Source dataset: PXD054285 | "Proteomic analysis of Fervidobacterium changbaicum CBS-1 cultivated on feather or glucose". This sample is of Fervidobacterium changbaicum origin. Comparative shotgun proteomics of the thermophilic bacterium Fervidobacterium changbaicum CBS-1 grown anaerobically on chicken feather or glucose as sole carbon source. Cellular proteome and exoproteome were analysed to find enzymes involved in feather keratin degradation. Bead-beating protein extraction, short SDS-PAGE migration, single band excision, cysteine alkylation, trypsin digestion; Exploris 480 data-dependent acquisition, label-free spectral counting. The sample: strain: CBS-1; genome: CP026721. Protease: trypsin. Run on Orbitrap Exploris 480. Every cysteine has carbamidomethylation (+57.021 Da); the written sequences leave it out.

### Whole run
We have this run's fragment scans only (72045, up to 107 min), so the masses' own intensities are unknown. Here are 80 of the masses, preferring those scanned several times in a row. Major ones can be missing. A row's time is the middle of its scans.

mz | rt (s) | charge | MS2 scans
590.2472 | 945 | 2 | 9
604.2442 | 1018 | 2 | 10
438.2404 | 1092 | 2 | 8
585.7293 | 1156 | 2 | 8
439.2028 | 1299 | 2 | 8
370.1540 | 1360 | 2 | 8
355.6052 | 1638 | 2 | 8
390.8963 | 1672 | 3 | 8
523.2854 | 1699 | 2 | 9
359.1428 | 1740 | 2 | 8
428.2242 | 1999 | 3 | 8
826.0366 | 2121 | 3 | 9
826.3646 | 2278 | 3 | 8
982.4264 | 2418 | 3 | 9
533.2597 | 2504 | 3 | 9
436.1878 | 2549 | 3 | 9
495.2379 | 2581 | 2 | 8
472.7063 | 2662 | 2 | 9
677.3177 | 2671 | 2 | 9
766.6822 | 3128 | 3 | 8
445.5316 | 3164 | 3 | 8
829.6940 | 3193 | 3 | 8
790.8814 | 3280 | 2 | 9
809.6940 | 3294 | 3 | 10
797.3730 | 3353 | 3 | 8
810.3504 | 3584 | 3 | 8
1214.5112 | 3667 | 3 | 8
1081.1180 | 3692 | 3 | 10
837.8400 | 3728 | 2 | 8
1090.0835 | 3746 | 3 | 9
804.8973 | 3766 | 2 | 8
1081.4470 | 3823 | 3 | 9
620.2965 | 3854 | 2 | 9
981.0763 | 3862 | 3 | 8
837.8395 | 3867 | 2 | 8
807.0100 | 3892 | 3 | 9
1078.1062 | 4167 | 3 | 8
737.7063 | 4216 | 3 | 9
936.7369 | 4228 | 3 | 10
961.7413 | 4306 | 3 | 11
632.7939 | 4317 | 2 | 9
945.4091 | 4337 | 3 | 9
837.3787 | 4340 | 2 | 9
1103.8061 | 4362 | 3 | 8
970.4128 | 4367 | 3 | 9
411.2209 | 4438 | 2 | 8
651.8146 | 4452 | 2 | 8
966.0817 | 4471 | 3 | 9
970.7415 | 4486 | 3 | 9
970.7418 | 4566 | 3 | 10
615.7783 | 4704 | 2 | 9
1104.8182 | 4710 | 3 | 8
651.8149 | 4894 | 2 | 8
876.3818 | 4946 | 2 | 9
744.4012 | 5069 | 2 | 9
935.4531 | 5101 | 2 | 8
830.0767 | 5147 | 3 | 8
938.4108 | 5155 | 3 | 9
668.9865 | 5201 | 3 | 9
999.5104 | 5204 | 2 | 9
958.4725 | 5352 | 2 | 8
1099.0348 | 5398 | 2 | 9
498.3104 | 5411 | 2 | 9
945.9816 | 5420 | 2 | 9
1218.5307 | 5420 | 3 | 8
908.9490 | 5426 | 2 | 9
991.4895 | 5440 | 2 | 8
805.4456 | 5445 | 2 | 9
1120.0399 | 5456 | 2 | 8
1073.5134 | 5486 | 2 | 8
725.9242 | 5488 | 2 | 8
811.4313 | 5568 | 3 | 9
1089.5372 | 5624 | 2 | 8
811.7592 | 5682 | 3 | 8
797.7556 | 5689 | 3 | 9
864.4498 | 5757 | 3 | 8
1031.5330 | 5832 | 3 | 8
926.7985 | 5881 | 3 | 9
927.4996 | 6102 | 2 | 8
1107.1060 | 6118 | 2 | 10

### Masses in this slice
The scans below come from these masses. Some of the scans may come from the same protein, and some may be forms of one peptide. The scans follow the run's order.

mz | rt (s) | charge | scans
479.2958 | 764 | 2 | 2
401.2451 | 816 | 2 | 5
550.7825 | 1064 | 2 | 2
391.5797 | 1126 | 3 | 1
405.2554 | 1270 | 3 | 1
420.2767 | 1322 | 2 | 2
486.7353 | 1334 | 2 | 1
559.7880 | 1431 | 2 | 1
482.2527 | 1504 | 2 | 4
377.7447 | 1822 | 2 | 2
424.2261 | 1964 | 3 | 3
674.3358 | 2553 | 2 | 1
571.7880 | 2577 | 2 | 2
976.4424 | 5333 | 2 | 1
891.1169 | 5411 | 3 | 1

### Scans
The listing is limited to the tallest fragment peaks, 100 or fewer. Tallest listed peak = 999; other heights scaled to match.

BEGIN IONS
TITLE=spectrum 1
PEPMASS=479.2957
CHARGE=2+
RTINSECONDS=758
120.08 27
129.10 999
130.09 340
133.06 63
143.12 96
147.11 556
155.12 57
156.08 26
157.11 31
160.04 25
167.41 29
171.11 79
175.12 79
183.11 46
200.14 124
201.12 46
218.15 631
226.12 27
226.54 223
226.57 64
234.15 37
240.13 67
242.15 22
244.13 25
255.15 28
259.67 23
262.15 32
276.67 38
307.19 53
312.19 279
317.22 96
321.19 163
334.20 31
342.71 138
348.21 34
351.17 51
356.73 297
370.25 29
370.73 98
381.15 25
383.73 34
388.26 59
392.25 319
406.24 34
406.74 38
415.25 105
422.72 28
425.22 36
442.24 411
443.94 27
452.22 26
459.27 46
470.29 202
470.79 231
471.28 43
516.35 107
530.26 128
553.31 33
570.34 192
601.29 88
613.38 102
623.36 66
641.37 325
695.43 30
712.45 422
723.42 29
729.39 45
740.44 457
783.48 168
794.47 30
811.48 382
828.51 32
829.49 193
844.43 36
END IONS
Annotated peaks:
y1+ +K: 147.11
y2+ +A: 218.15
y3+ +V: 317.22
y4+ +A: 388.26
y5+ +K: 516.35
b4+: 442.24
b5+ +K: 570.34
b6+ +A: 641.37
b6++: 321.19
b7+ +V: 740.44
b7++: 370.73
b8+ +A: 811.48
b8++: 406.24
y1-H2O+: 129.10
y1-NH3+: 130.09
y2-H2O+: 200.14
y2-NH3+: 201.12
b4-NH3+: 425.22
b5-NH3+: 553.31
b5-H2O++: 276.67
b6-H2O+: 623.36
b6-H2O++: 312.19
b7-NH3+: 723.42
a6+: 613.38
a7+: 712.45
a8+: 783.48
precursor-H2O++: 470.29
int GI-CO: 143.12
int GI: 171.11
int AVA: 242.15
int DK: 244.13
ID: RGIDKAVAK (firm, 99%)
Source protein: Chaperonin GroEL (groL, A0ABX5QTC8)

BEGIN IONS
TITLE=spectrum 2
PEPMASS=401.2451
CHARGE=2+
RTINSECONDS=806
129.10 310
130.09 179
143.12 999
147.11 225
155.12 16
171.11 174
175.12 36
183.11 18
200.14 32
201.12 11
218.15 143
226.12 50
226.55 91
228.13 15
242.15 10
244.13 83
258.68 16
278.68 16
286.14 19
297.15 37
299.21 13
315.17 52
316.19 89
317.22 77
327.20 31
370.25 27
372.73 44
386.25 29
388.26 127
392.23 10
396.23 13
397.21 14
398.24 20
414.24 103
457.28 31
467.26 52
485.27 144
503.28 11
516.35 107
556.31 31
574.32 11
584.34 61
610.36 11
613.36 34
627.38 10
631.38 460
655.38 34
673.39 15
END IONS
Compared with scan 1, this peptide measures about 156.10 Da lighter. Recurring here: scan 1's y1+, y2+, y3+, y4+ and y5+. Moved by the same mass: scan 1's b4+ to 286.14 (b3+ here), b5+ to 414.24 (b4+ here), b6+ to 485.27 (b5+ here), b7+ to 584.34 (b6+ here), b8+ to 655.38 (b7+ here).
Annotated peaks:
y1+ +K: 147.11
y2+ +A: 218.15
y3+ +V: 317.22
y4+ +A: 388.26
y5+ +K: 516.35
y5++: 258.68
y6+ +D: 631.38
y6++: 316.19
y7++ +I: 372.73
b2+ +GI: 171.11
b3+ +D: 286.14
b4+ +K: 414.24
b5+ +A: 485.27
b6+ +V: 584.34
b7+ +A: 655.38
y1-H2O+: 129.10
y1-NH3+: 130.09
y2-H2O+: 200.14
y2-NH3+: 201.12
y3-H2O+: 299.21
y4-H2O+: 370.25
y6-H2O+: 613.36
b4-H2O+: 396.23
b4-NH3+: 397.21
b5-H2O+: 467.26
a2+: 143.12
a5+: 457.28
a7+: 627.38
int AVA: 242.15
int DK: 244.13
int DKA: 315.17
ID: GIDKAVAK (firm, 99%)
Source protein: Chaperonin GroEL (groL, A0ABX5QTC8)

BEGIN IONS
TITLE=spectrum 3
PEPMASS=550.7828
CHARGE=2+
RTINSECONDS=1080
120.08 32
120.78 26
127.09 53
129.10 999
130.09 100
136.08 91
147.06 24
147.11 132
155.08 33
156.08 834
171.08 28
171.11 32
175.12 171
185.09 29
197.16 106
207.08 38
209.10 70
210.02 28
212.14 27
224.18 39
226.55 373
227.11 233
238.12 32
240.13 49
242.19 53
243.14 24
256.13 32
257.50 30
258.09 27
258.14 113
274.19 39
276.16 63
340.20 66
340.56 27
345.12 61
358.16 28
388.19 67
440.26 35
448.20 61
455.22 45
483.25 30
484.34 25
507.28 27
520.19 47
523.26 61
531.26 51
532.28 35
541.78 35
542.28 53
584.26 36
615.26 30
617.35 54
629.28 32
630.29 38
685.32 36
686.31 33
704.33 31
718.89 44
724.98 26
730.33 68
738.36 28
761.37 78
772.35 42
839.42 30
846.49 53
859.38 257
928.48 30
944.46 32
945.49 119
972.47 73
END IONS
Annotated peaks:
y1+ +H: 156.08
y2+ +A: 227.11
y3+ +I: 340.20
y4+ +D: 455.22
y5+ +E: 584.26
y6+ +T: 685.32
y7+ +S: 772.35
y8+ +S: 859.38
y9+ +L: 972.47
b2+ +KL: 242.19
b7+: 761.37
b9+ +IA: 945.49
y2-H2O+: 209.10
b2-H2O+: 224.18
int EDI: 358.16
ID: KLSSTEDIAH (firm, 99%)
Source protein: Chaperonin GroEL (groL, A0ABX5QTC8)

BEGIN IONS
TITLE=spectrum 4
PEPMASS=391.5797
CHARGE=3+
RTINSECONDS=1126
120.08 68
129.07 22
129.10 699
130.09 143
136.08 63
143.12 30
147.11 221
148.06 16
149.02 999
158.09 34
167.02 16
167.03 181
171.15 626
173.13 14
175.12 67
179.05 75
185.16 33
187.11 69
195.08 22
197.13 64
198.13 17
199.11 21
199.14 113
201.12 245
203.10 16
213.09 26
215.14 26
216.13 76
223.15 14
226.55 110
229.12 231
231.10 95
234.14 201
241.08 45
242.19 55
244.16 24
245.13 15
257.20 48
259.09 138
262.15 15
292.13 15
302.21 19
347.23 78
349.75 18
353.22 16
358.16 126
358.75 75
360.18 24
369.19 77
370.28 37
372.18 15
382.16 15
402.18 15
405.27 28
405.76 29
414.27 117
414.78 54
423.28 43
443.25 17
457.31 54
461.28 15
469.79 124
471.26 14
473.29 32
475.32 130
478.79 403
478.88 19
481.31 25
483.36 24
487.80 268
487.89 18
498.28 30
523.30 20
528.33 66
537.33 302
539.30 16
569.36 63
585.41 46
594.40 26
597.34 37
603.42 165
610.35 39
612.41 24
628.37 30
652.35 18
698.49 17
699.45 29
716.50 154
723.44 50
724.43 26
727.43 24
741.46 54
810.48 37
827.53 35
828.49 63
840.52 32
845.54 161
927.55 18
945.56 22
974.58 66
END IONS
Annotated peaks:
y1+ +K: 147.11
y2+ +S: 234.14
y3+ +I: 347.23
y4+ +K: 475.32
y5+ +K: 603.42
y5++: 302.21
y6+ +I: 716.50
y6++: 358.75
y7+ +E: 845.54
y7++: 423.28
y8+ +E: 974.58
y8++: 487.80
y9++ +V: 537.33
b2+ +VV: 199.14
y1-H2O+: 129.10
y1-NH3+: 130.09
y2-H2O+: 216.13
y4-H2O+: 457.31
y5-H2O+: 585.41
y6-H2O+: 698.49
y6-H2O++: 349.75
y7-H2O+: 827.53
y7-H2O++: 414.27
y8-H2O++: 478.79
y9-H2O++: 528.33
a2+: 171.15
int IS-CO: 173.13
int IS: 201.12
int VE: 229.12
int EE-CO: 231.10
int EE-H2O: 241.08
int IK: 242.19
int KK: 257.20
int EE: 259.09
int VEE: 358.16
int IKK: 370.28
int EEI: 372.18
int IKKI: 483.36
ID: VVEEIKKISK (firm, 99%)
Source protein: Chaperonin GroEL (groL, A0ABX5QTC8)

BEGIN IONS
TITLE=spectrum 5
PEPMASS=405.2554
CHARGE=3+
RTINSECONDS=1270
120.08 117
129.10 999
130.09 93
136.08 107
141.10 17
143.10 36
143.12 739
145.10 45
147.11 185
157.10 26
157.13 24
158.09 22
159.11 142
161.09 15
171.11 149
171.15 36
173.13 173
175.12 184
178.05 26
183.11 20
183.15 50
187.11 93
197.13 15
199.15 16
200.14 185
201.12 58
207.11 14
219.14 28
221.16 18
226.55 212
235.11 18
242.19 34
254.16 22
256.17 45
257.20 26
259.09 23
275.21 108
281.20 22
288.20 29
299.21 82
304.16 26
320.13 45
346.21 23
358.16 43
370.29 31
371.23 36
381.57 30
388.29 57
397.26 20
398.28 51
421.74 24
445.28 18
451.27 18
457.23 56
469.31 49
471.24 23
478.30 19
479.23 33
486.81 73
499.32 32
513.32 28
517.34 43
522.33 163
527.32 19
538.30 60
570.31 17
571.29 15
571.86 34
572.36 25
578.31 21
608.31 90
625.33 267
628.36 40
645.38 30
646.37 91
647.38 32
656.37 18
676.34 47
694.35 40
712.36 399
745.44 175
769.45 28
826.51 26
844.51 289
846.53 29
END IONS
Annotated peaks:
y1+ +K: 147.11
y2+ +K: 275.21
y3+ +I: 388.29
y4+ +E: 517.34
y5+ +E: 646.37
y6+ +V: 745.44
y7+ +V: 844.51
y8++ +K: 486.81
y9++ +A: 522.33
y10++ +V: 571.86
y10+++: 381.57
b2+ +AV: 171.11
b5+ +AKV: 469.31
y1-H2O+: 129.10
y1-NH3+: 130.09
y2-H2O+: 257.20
y4-H2O+: 499.32
y5-H2O+: 628.36
y7-H2O+: 826.51
y9-H2O++: 513.32
a2+: 143.12
int VAK: 299.21
int VEE: 358.16
int EIK: 371.23
int VAKV: 398.28
int VVEE: 457.23
ID: AVAKVVEEIKK (firm, 99%)
Source protein: Chaperonin GroEL (groL, A0ABX5QTC8)

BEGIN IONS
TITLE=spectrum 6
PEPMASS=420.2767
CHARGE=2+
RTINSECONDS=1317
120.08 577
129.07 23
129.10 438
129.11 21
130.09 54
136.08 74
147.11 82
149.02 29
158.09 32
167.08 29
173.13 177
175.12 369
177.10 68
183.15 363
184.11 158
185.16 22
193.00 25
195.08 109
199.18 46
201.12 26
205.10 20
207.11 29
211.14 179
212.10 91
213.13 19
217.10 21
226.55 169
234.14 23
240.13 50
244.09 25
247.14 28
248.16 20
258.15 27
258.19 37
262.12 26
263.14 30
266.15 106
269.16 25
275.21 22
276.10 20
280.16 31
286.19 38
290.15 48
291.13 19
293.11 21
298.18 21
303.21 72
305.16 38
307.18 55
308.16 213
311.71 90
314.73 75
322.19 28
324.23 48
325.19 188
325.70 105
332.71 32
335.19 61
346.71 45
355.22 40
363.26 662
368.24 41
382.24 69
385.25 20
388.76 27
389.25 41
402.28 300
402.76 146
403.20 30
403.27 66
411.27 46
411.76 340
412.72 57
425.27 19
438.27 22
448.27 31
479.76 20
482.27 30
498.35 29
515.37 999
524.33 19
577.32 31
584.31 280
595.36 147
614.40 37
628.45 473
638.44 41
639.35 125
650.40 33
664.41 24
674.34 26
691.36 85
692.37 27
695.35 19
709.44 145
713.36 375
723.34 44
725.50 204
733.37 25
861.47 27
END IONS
Annotated peaks:
y1+ +R: 175.12
y2+ +K: 303.21
y3+ +V: 402.28
y4+ +L: 515.37
y4++: 258.19
y5+ +I: 628.45
y5++: 314.73
y6+ +P: 725.50
y6++: 363.26
b2+ +NP: 212.10
b3+ +I: 325.19
b4+ +L: 438.27
y1-NH3+: 158.09
y2-NH3+: 286.19
y3-NH3+: 385.25
b2-NH3+: 195.08
b3-H2O+: 307.18
b3-NH3+: 308.16
a2+: 184.11
precursor-H2O++: 411.27
precursor-NH3++: 411.76
int PI-CO: 183.15
int PI: 211.14
int PIL: 324.23
immonium R: 129.11
ID: NPILVKR (firm, 99%)
Source protein: Chaperonin GroEL (groL, A0ABX5QTC8)

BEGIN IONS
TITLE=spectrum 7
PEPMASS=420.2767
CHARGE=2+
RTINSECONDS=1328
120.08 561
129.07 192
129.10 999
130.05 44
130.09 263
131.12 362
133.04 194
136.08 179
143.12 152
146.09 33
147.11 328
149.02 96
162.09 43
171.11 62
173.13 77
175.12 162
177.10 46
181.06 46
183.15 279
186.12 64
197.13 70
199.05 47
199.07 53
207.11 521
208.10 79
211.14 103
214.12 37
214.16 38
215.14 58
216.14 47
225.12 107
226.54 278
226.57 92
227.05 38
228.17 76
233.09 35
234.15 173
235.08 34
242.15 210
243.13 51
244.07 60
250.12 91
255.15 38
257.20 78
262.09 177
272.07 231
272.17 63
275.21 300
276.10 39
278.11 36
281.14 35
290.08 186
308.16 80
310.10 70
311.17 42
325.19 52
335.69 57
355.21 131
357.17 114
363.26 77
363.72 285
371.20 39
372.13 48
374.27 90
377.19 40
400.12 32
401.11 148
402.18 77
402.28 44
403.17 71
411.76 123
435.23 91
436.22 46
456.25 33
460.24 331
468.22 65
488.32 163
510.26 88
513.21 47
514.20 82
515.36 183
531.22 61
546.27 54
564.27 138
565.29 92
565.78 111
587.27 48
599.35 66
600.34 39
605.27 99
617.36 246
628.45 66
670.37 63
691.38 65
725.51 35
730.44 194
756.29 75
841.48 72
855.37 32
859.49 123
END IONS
The same precursor as scan 6 and at about the same time. The peaks in common include scan 6's b3+, y1+, y3+, y4+, y5+, y6+ and y6++.
Annotated peaks:
y1+ +R: 175.12
y3+ +VK: 402.28
y4+ +L: 515.36
y5+ +I: 628.45
y6+ +P: 725.51
y6++: 363.26
b3+ +NPI: 325.19
b3-NH3+: 308.16
precursor-NH3++: 411.76
ID: NPILVKR (tentative, 60%)
Source protein: Chaperonin GroEL (groL, A0ABX5QTC8), if the peptide is right

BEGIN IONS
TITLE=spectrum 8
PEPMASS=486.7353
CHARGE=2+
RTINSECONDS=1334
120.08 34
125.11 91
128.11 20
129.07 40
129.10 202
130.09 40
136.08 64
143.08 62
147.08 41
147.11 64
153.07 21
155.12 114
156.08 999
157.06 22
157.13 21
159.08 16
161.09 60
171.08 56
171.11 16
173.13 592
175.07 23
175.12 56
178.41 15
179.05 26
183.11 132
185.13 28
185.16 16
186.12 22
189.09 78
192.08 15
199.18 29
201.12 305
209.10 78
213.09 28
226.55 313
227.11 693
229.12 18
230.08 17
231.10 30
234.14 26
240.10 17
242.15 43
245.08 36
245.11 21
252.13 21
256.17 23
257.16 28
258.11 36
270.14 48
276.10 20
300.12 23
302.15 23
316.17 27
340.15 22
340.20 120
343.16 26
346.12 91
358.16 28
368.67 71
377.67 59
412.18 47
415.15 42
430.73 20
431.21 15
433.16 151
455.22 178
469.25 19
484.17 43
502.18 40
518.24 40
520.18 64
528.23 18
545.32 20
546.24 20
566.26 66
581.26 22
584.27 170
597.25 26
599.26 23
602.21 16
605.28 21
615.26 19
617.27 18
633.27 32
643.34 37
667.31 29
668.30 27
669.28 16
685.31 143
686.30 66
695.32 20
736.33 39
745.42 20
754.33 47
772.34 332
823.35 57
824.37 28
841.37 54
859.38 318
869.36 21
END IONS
Compared with scan 3, the neutral mass is about 128.09 Da lighter. The peaks in common include that scan's y1+, y2+, y3+, y4+, y5+, y6+, y7+ and y8+. Moved by the same mass: scan 3's b7+ to 633.27 (b6+ here).
Annotated peaks:
y1+ +H: 156.08
y2+ +A: 227.11
y3+ +I: 340.20
y4+ +D: 455.22
y5+ +E: 584.27
y6+ +T: 685.31
y6++: 343.16
y7+ +S: 772.34
y8+ +S: 859.38
b2+ +LS: 201.12
b5+ +STE: 518.24
b6+ +D: 633.27
y2-H2O+: 209.10
y5-H2O+: 566.26
y6-H2O+: 667.31
y7-H2O+: 754.33
y7-H2O++: 377.67
y8-H2O+: 841.37
b2-H2O+: 183.11
b3-H2O+: 270.14
b6-H2O+: 615.26
a2+: 173.13
a6+: 605.28
int SS-CO: 147.08
int SS-H2O: 157.06
int IA-CO: 157.13
int ST-CO: 161.09
int ST-H2O: 171.08
int SS: 175.07
int IA: 185.13
int ST: 189.09
int TE-H2O: 213.09
int DI: 229.12
int TE: 231.10
int ED: 245.08
int EDI-H2O: 340.15
int TED: 346.12
int EDI: 358.16
int STED: 433.16
ID: LSSTEDIAH (firm, 99%)
Source protein: Chaperonin GroEL (groL, A0ABX5QTC8)

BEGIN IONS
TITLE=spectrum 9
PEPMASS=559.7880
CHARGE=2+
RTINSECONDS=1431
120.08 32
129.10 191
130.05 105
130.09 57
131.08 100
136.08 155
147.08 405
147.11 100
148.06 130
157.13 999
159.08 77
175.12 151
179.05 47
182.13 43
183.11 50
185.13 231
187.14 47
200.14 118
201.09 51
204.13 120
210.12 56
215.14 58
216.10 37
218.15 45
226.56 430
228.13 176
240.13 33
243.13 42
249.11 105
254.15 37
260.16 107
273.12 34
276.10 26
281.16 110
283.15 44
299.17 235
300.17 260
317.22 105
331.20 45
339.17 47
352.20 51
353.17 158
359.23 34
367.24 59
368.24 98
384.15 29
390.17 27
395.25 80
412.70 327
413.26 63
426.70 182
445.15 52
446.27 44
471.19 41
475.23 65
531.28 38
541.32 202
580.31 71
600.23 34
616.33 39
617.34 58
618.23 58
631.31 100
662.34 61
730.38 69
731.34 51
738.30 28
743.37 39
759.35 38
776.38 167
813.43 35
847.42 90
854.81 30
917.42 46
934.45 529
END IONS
Annotated peaks:
y1+ +K: 147.11
y2+ +G: 204.13
y3+ +I: 317.22
y4+ +E: 446.27
y6+ +SE: 662.34
y7+ +N: 776.38
y8+ +A: 847.42
y9+ +S: 934.45
b2+ +AI: 185.13
y1-H2O+: 129.10
y1-NH3+: 130.09
y7-NH3+: 759.35
y9-NH3+: 917.42
b3-H2O+: 254.15
a2+: 157.13
int SAN: 273.12
ID: AISANSEEIGK (firm, 99%)
Source protein: Chaperonin GroEL (groL, A0ABX5QTC8)

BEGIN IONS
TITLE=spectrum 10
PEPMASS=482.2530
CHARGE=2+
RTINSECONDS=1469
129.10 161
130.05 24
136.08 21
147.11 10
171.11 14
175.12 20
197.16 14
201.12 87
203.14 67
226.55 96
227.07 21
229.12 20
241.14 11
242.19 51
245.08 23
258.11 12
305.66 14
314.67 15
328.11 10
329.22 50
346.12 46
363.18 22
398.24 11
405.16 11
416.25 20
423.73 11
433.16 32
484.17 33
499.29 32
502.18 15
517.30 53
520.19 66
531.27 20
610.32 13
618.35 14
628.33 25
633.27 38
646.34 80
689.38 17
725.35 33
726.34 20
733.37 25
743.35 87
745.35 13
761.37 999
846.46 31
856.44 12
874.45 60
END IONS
Compared with scan 3, the neutral mass is about 137.06 Da lighter. The peaks in common include scan 3's b2+ and b7+. Moved by the same mass: scan 3's y3+ to 203.14 (y2+ here).
Annotated peaks:
y2+ +IA: 203.14
b2+ +KL: 242.19
b3+ +S: 329.22
b4+ +S: 416.25
b5+ +T: 517.30
b6+ +E: 646.34
b7+ +D: 761.37
b8+ +I: 874.45
b4-H2O+: 398.24
b5-H2O+: 499.29
b6-H2O+: 628.33
b6-H2O++: 314.67
b7-H2O+: 743.35
b8-H2O+: 856.44
a6+: 618.35
a7+: 733.37
a8+: 846.46
int LS: 201.12
int ED-H2O: 227.07
int DI: 229.12
int ED: 245.08
int TED-H2O: 328.11
int TED: 346.12
int SSTE: 405.16
int STED: 433.16
ID: KLSSTEDIA (firm, 99%)
Source protein: Chaperonin GroEL (groL, A0ABX5QTC8)

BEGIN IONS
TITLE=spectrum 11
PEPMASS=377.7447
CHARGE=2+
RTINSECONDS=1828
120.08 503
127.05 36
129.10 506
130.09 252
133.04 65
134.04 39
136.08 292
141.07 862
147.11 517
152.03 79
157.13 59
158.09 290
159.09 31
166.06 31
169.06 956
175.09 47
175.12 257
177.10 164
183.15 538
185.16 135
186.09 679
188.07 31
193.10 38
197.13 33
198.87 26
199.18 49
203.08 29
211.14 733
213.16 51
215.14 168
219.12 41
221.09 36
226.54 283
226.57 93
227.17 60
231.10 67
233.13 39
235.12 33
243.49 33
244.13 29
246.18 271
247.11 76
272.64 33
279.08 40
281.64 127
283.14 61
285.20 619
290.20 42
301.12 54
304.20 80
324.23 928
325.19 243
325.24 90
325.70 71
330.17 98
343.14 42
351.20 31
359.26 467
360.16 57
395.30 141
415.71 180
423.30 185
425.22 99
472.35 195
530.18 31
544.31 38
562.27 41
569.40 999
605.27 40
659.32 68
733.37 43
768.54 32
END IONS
Annotated peaks:
y1+ +K: 147.11
y2+ +V: 246.18
y3+ +L: 359.26
y4+ +I: 472.35
y5+ +P: 569.40
y5++: 285.20
b2+ +AN: 186.09
y1-H2O+: 129.10
y1-NH3+: 130.09
b2-NH3+: 169.06
a2+: 158.09
int PIL: 324.23
int PILV: 423.30
ID: ANPILVK (firm, 98%)
Source protein: Chaperonin GroEL (groL, A0ABX5QTC8)

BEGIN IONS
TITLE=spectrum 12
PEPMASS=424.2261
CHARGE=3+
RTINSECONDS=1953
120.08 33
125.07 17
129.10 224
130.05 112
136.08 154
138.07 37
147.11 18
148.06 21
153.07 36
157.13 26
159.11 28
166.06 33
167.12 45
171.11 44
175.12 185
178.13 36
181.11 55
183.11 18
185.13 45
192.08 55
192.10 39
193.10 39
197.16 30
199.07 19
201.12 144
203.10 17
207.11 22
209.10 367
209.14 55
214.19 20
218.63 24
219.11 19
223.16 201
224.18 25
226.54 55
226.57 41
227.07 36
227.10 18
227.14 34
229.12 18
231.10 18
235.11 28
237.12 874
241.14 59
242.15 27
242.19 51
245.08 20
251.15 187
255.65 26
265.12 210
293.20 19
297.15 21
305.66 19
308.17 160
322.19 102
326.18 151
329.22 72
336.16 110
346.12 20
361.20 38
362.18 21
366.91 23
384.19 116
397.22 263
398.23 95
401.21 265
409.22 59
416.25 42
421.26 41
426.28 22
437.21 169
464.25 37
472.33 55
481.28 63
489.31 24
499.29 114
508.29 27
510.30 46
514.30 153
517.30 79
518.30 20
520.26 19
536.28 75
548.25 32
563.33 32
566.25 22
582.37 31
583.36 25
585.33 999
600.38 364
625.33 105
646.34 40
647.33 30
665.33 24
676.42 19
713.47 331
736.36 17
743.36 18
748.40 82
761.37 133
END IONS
Against scan 3, the neutral mass is about 170.11 Da heavier. Shared peaks include scan 3's b2+ and b7+. Shifted by that mass: scan 3's y1+ to 326.18 (y3+ here), y2+ to 397.22 (y4+ here), y3+ to 510.30 (y5+ here), y4+ to 625.33 (y6+ here).
Annotated peaks:
y3+ +HVA: 326.18
y4+ +A: 397.22
y5+ +I: 510.30
y5++: 255.65
y6+ +D: 625.33
b2+ +KL: 242.19
b3+ +S: 329.22
b4+ +S: 416.25
b5+ +T: 517.30
b6+ +E: 646.34
b7+ +D: 761.37
y2-H2O+: 171.11
y3-H2O+: 308.17
y7-H2O+: 736.36
b2-H2O+: 224.18
b5-H2O+: 499.29
b7-H2O+: 743.36
a2+: 214.19
a5+: 489.31
ID: KLSSTEDIAHVA (good, 90%)
Source protein: Chaperonin GroEL (groL, A0ABX5QTC8)

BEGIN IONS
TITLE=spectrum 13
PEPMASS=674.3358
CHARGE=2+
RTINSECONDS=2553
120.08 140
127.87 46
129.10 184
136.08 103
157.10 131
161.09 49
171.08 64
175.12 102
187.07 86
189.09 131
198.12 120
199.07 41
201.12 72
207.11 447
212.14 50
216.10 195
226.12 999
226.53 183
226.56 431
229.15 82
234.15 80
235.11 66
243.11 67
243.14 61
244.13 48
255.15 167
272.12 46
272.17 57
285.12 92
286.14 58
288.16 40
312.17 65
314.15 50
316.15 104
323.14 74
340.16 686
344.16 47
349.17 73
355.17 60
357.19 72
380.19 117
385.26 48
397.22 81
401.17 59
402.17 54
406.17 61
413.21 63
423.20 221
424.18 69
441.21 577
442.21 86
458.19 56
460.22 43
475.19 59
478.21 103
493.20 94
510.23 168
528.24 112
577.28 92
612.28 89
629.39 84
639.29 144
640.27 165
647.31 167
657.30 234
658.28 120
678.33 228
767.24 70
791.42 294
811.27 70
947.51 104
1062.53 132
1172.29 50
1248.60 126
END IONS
Annotated peaks:
y2+ +SK: 234.15
y3+ +D: 349.17
y4+ +E: 478.21
y5+ +V: 577.28
y6+ +T: 678.33
y7+ +I: 791.42
y9+ +GV: 947.51
y10+ +D: 1062.53
y12+ +GE: 1248.60
b2+ +VG: 157.10
b3+ +E: 286.14
b4+ +D: 401.17
b5+ +G: 458.19
a2+: 129.10
ID: VGEDGVITVEDSK (firm, 99%)
Source protein: Chaperonin GroEL (groL, A0ABX5QTC8)

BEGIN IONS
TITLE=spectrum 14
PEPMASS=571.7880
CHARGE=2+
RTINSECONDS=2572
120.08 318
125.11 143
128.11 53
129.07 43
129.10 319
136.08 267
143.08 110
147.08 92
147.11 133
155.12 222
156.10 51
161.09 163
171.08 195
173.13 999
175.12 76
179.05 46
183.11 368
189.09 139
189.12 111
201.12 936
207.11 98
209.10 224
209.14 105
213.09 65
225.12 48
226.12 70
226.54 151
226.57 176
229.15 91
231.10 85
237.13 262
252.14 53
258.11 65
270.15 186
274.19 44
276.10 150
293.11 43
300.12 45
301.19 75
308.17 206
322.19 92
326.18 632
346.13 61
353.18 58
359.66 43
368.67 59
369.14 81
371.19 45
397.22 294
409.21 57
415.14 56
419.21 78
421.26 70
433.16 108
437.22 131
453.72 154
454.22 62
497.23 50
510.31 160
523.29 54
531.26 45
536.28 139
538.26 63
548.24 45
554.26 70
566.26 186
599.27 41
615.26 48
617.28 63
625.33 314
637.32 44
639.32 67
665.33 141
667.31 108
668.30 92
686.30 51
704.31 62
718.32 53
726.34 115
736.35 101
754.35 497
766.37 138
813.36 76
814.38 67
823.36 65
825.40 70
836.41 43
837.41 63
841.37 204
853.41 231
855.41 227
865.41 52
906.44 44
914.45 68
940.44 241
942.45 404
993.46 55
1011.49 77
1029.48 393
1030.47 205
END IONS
Compared with scan 12, this peptide measures about 128.10 Da lighter. Recurring here: that scan's y3+, y4+, y5+ and y6+. Moved by the same mass: scan 12's b3+ to 201.12 (b2+ here).
Annotated peaks:
y2+ +VA: 189.12
y3+ +H: 326.18
y4+ +A: 397.22
y5+ +I: 510.31
y6+ +D: 625.33
y9+ +STE: 942.45
y10+ +S: 1029.48
b2+ +LS: 201.12
y3-H2O+: 308.17
y8-H2O+: 837.41
y8-H2O++: 419.21
b2-H2O+: 183.11
b3-H2O+: 270.15
b4-H2O+: 371.19
b6-H2O+: 615.26
a2+: 173.13
int IAH: 322.19
int TED: 346.13
int IAHV: 421.26
int STED: 433.16
int DIAH: 437.22
ID: LSSTEDIAHVA (firm, 99%)
Source protein: Chaperonin GroEL (groL, A0ABX5QTC8)

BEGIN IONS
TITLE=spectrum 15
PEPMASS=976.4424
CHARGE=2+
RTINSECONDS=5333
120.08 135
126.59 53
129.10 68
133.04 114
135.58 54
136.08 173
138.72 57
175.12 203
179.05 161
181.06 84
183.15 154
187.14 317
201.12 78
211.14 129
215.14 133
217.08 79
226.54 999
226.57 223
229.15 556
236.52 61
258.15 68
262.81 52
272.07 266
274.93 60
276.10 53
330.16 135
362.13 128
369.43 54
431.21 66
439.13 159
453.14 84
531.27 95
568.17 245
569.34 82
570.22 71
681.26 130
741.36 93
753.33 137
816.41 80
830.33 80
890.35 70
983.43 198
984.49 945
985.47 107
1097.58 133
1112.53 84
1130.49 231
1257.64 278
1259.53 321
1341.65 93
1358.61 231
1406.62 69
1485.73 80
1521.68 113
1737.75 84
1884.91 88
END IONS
Annotated peaks:
y1+ +R: 175.12
y6+: 753.33
y8+ +TE: 983.43
y9+ +F: 1130.49
y10+ +E: 1259.53
y11+ +V: 1358.61
y12+ +Y: 1521.68
y14+ +DT: 1737.75
b2+ +TI: 215.14
b3+ +D: 330.16
b4+ +T: 431.21
a2+: 187.14
immonium F: 120.08
immonium Y: 136.08
ID: TIDTYVEFTEGMQFDR (firm, 99%)
Source protein: Chaperonin GroEL (groL, A0ABX5QTC8)

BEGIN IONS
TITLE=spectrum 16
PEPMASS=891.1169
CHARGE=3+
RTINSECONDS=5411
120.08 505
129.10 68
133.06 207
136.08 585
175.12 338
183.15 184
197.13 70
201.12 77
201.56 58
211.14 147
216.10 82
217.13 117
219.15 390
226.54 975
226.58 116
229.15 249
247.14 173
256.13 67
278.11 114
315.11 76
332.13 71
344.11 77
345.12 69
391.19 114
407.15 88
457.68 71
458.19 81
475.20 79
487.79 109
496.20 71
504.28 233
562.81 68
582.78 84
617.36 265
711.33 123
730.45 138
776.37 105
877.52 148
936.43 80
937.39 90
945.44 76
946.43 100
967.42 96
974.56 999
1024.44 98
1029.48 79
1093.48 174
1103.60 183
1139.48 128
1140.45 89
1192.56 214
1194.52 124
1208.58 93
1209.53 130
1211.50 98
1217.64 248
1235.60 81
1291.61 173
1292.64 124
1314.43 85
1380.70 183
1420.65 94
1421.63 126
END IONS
Annotated peaks:
y1+ +R: 175.12
y3+ +TD: 391.19
y4+ +I: 504.28
y5+ +L: 617.36
y6+ +I: 730.45
y7+ +F: 877.52
y8+ +P: 974.56
y8++: 487.79
y9+ +E: 1103.60
y10+ +N: 1217.64
y11+ +Y: 1380.70
b2+ +FV: 247.14
b9+: 1093.48
b10+ +V: 1192.56
b11+ +V: 1291.61
b8-H2O+: 946.43
b9-CH4SO+: 1029.48
b13-NH3++: 776.37
a2+: 219.15
int VT: 201.12
int YN: 278.11
int YNE: 407.15
immonium F: 120.08
immonium Y: 136.08
ID: FVTDPEKM(+15.99)EVVYNEPFILITDR (firm, 99%)
Source protein: Chaperonin GroEL (groL, A0ABX5QTC8)

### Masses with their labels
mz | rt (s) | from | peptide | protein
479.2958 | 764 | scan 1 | RGIDKAVAK | groL
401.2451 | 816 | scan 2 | GIDKAVAK | groL
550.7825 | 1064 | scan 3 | KLSSTEDIAH | groL
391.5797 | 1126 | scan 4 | VVEEIKKISK | groL
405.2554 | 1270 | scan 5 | AVAKVVEEIKK | groL
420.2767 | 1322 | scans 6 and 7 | NPILVKR | groL
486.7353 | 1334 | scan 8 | LSSTEDIAH | groL
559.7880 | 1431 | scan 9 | AISANSEEIGK | groL
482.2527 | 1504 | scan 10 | KLSSTEDIA | groL
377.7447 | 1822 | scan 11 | ANPILVK | groL
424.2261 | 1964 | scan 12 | KLSSTEDIAHVA | groL
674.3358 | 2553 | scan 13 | VGEDGVITVEDSK | groL
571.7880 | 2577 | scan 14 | LSSTEDIAHVA | groL
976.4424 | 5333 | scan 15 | TIDTYVEFTEGMQFDR | groL
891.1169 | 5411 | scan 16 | FVTDPEKM(+15.99)EVVYNEPFILITDR | groL

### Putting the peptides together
- Scans 1, 2, 3, 4, 5, 6, 8, 9, 10, 11, 12, 13, 14, 15 and 16: 15 peptides of Chaperonin GroEL (groL, A0ABX5QTC8). These scans cover residues 110-158, 167-195 and 202-223 of its 538 residues. Scan 7 may belong here too.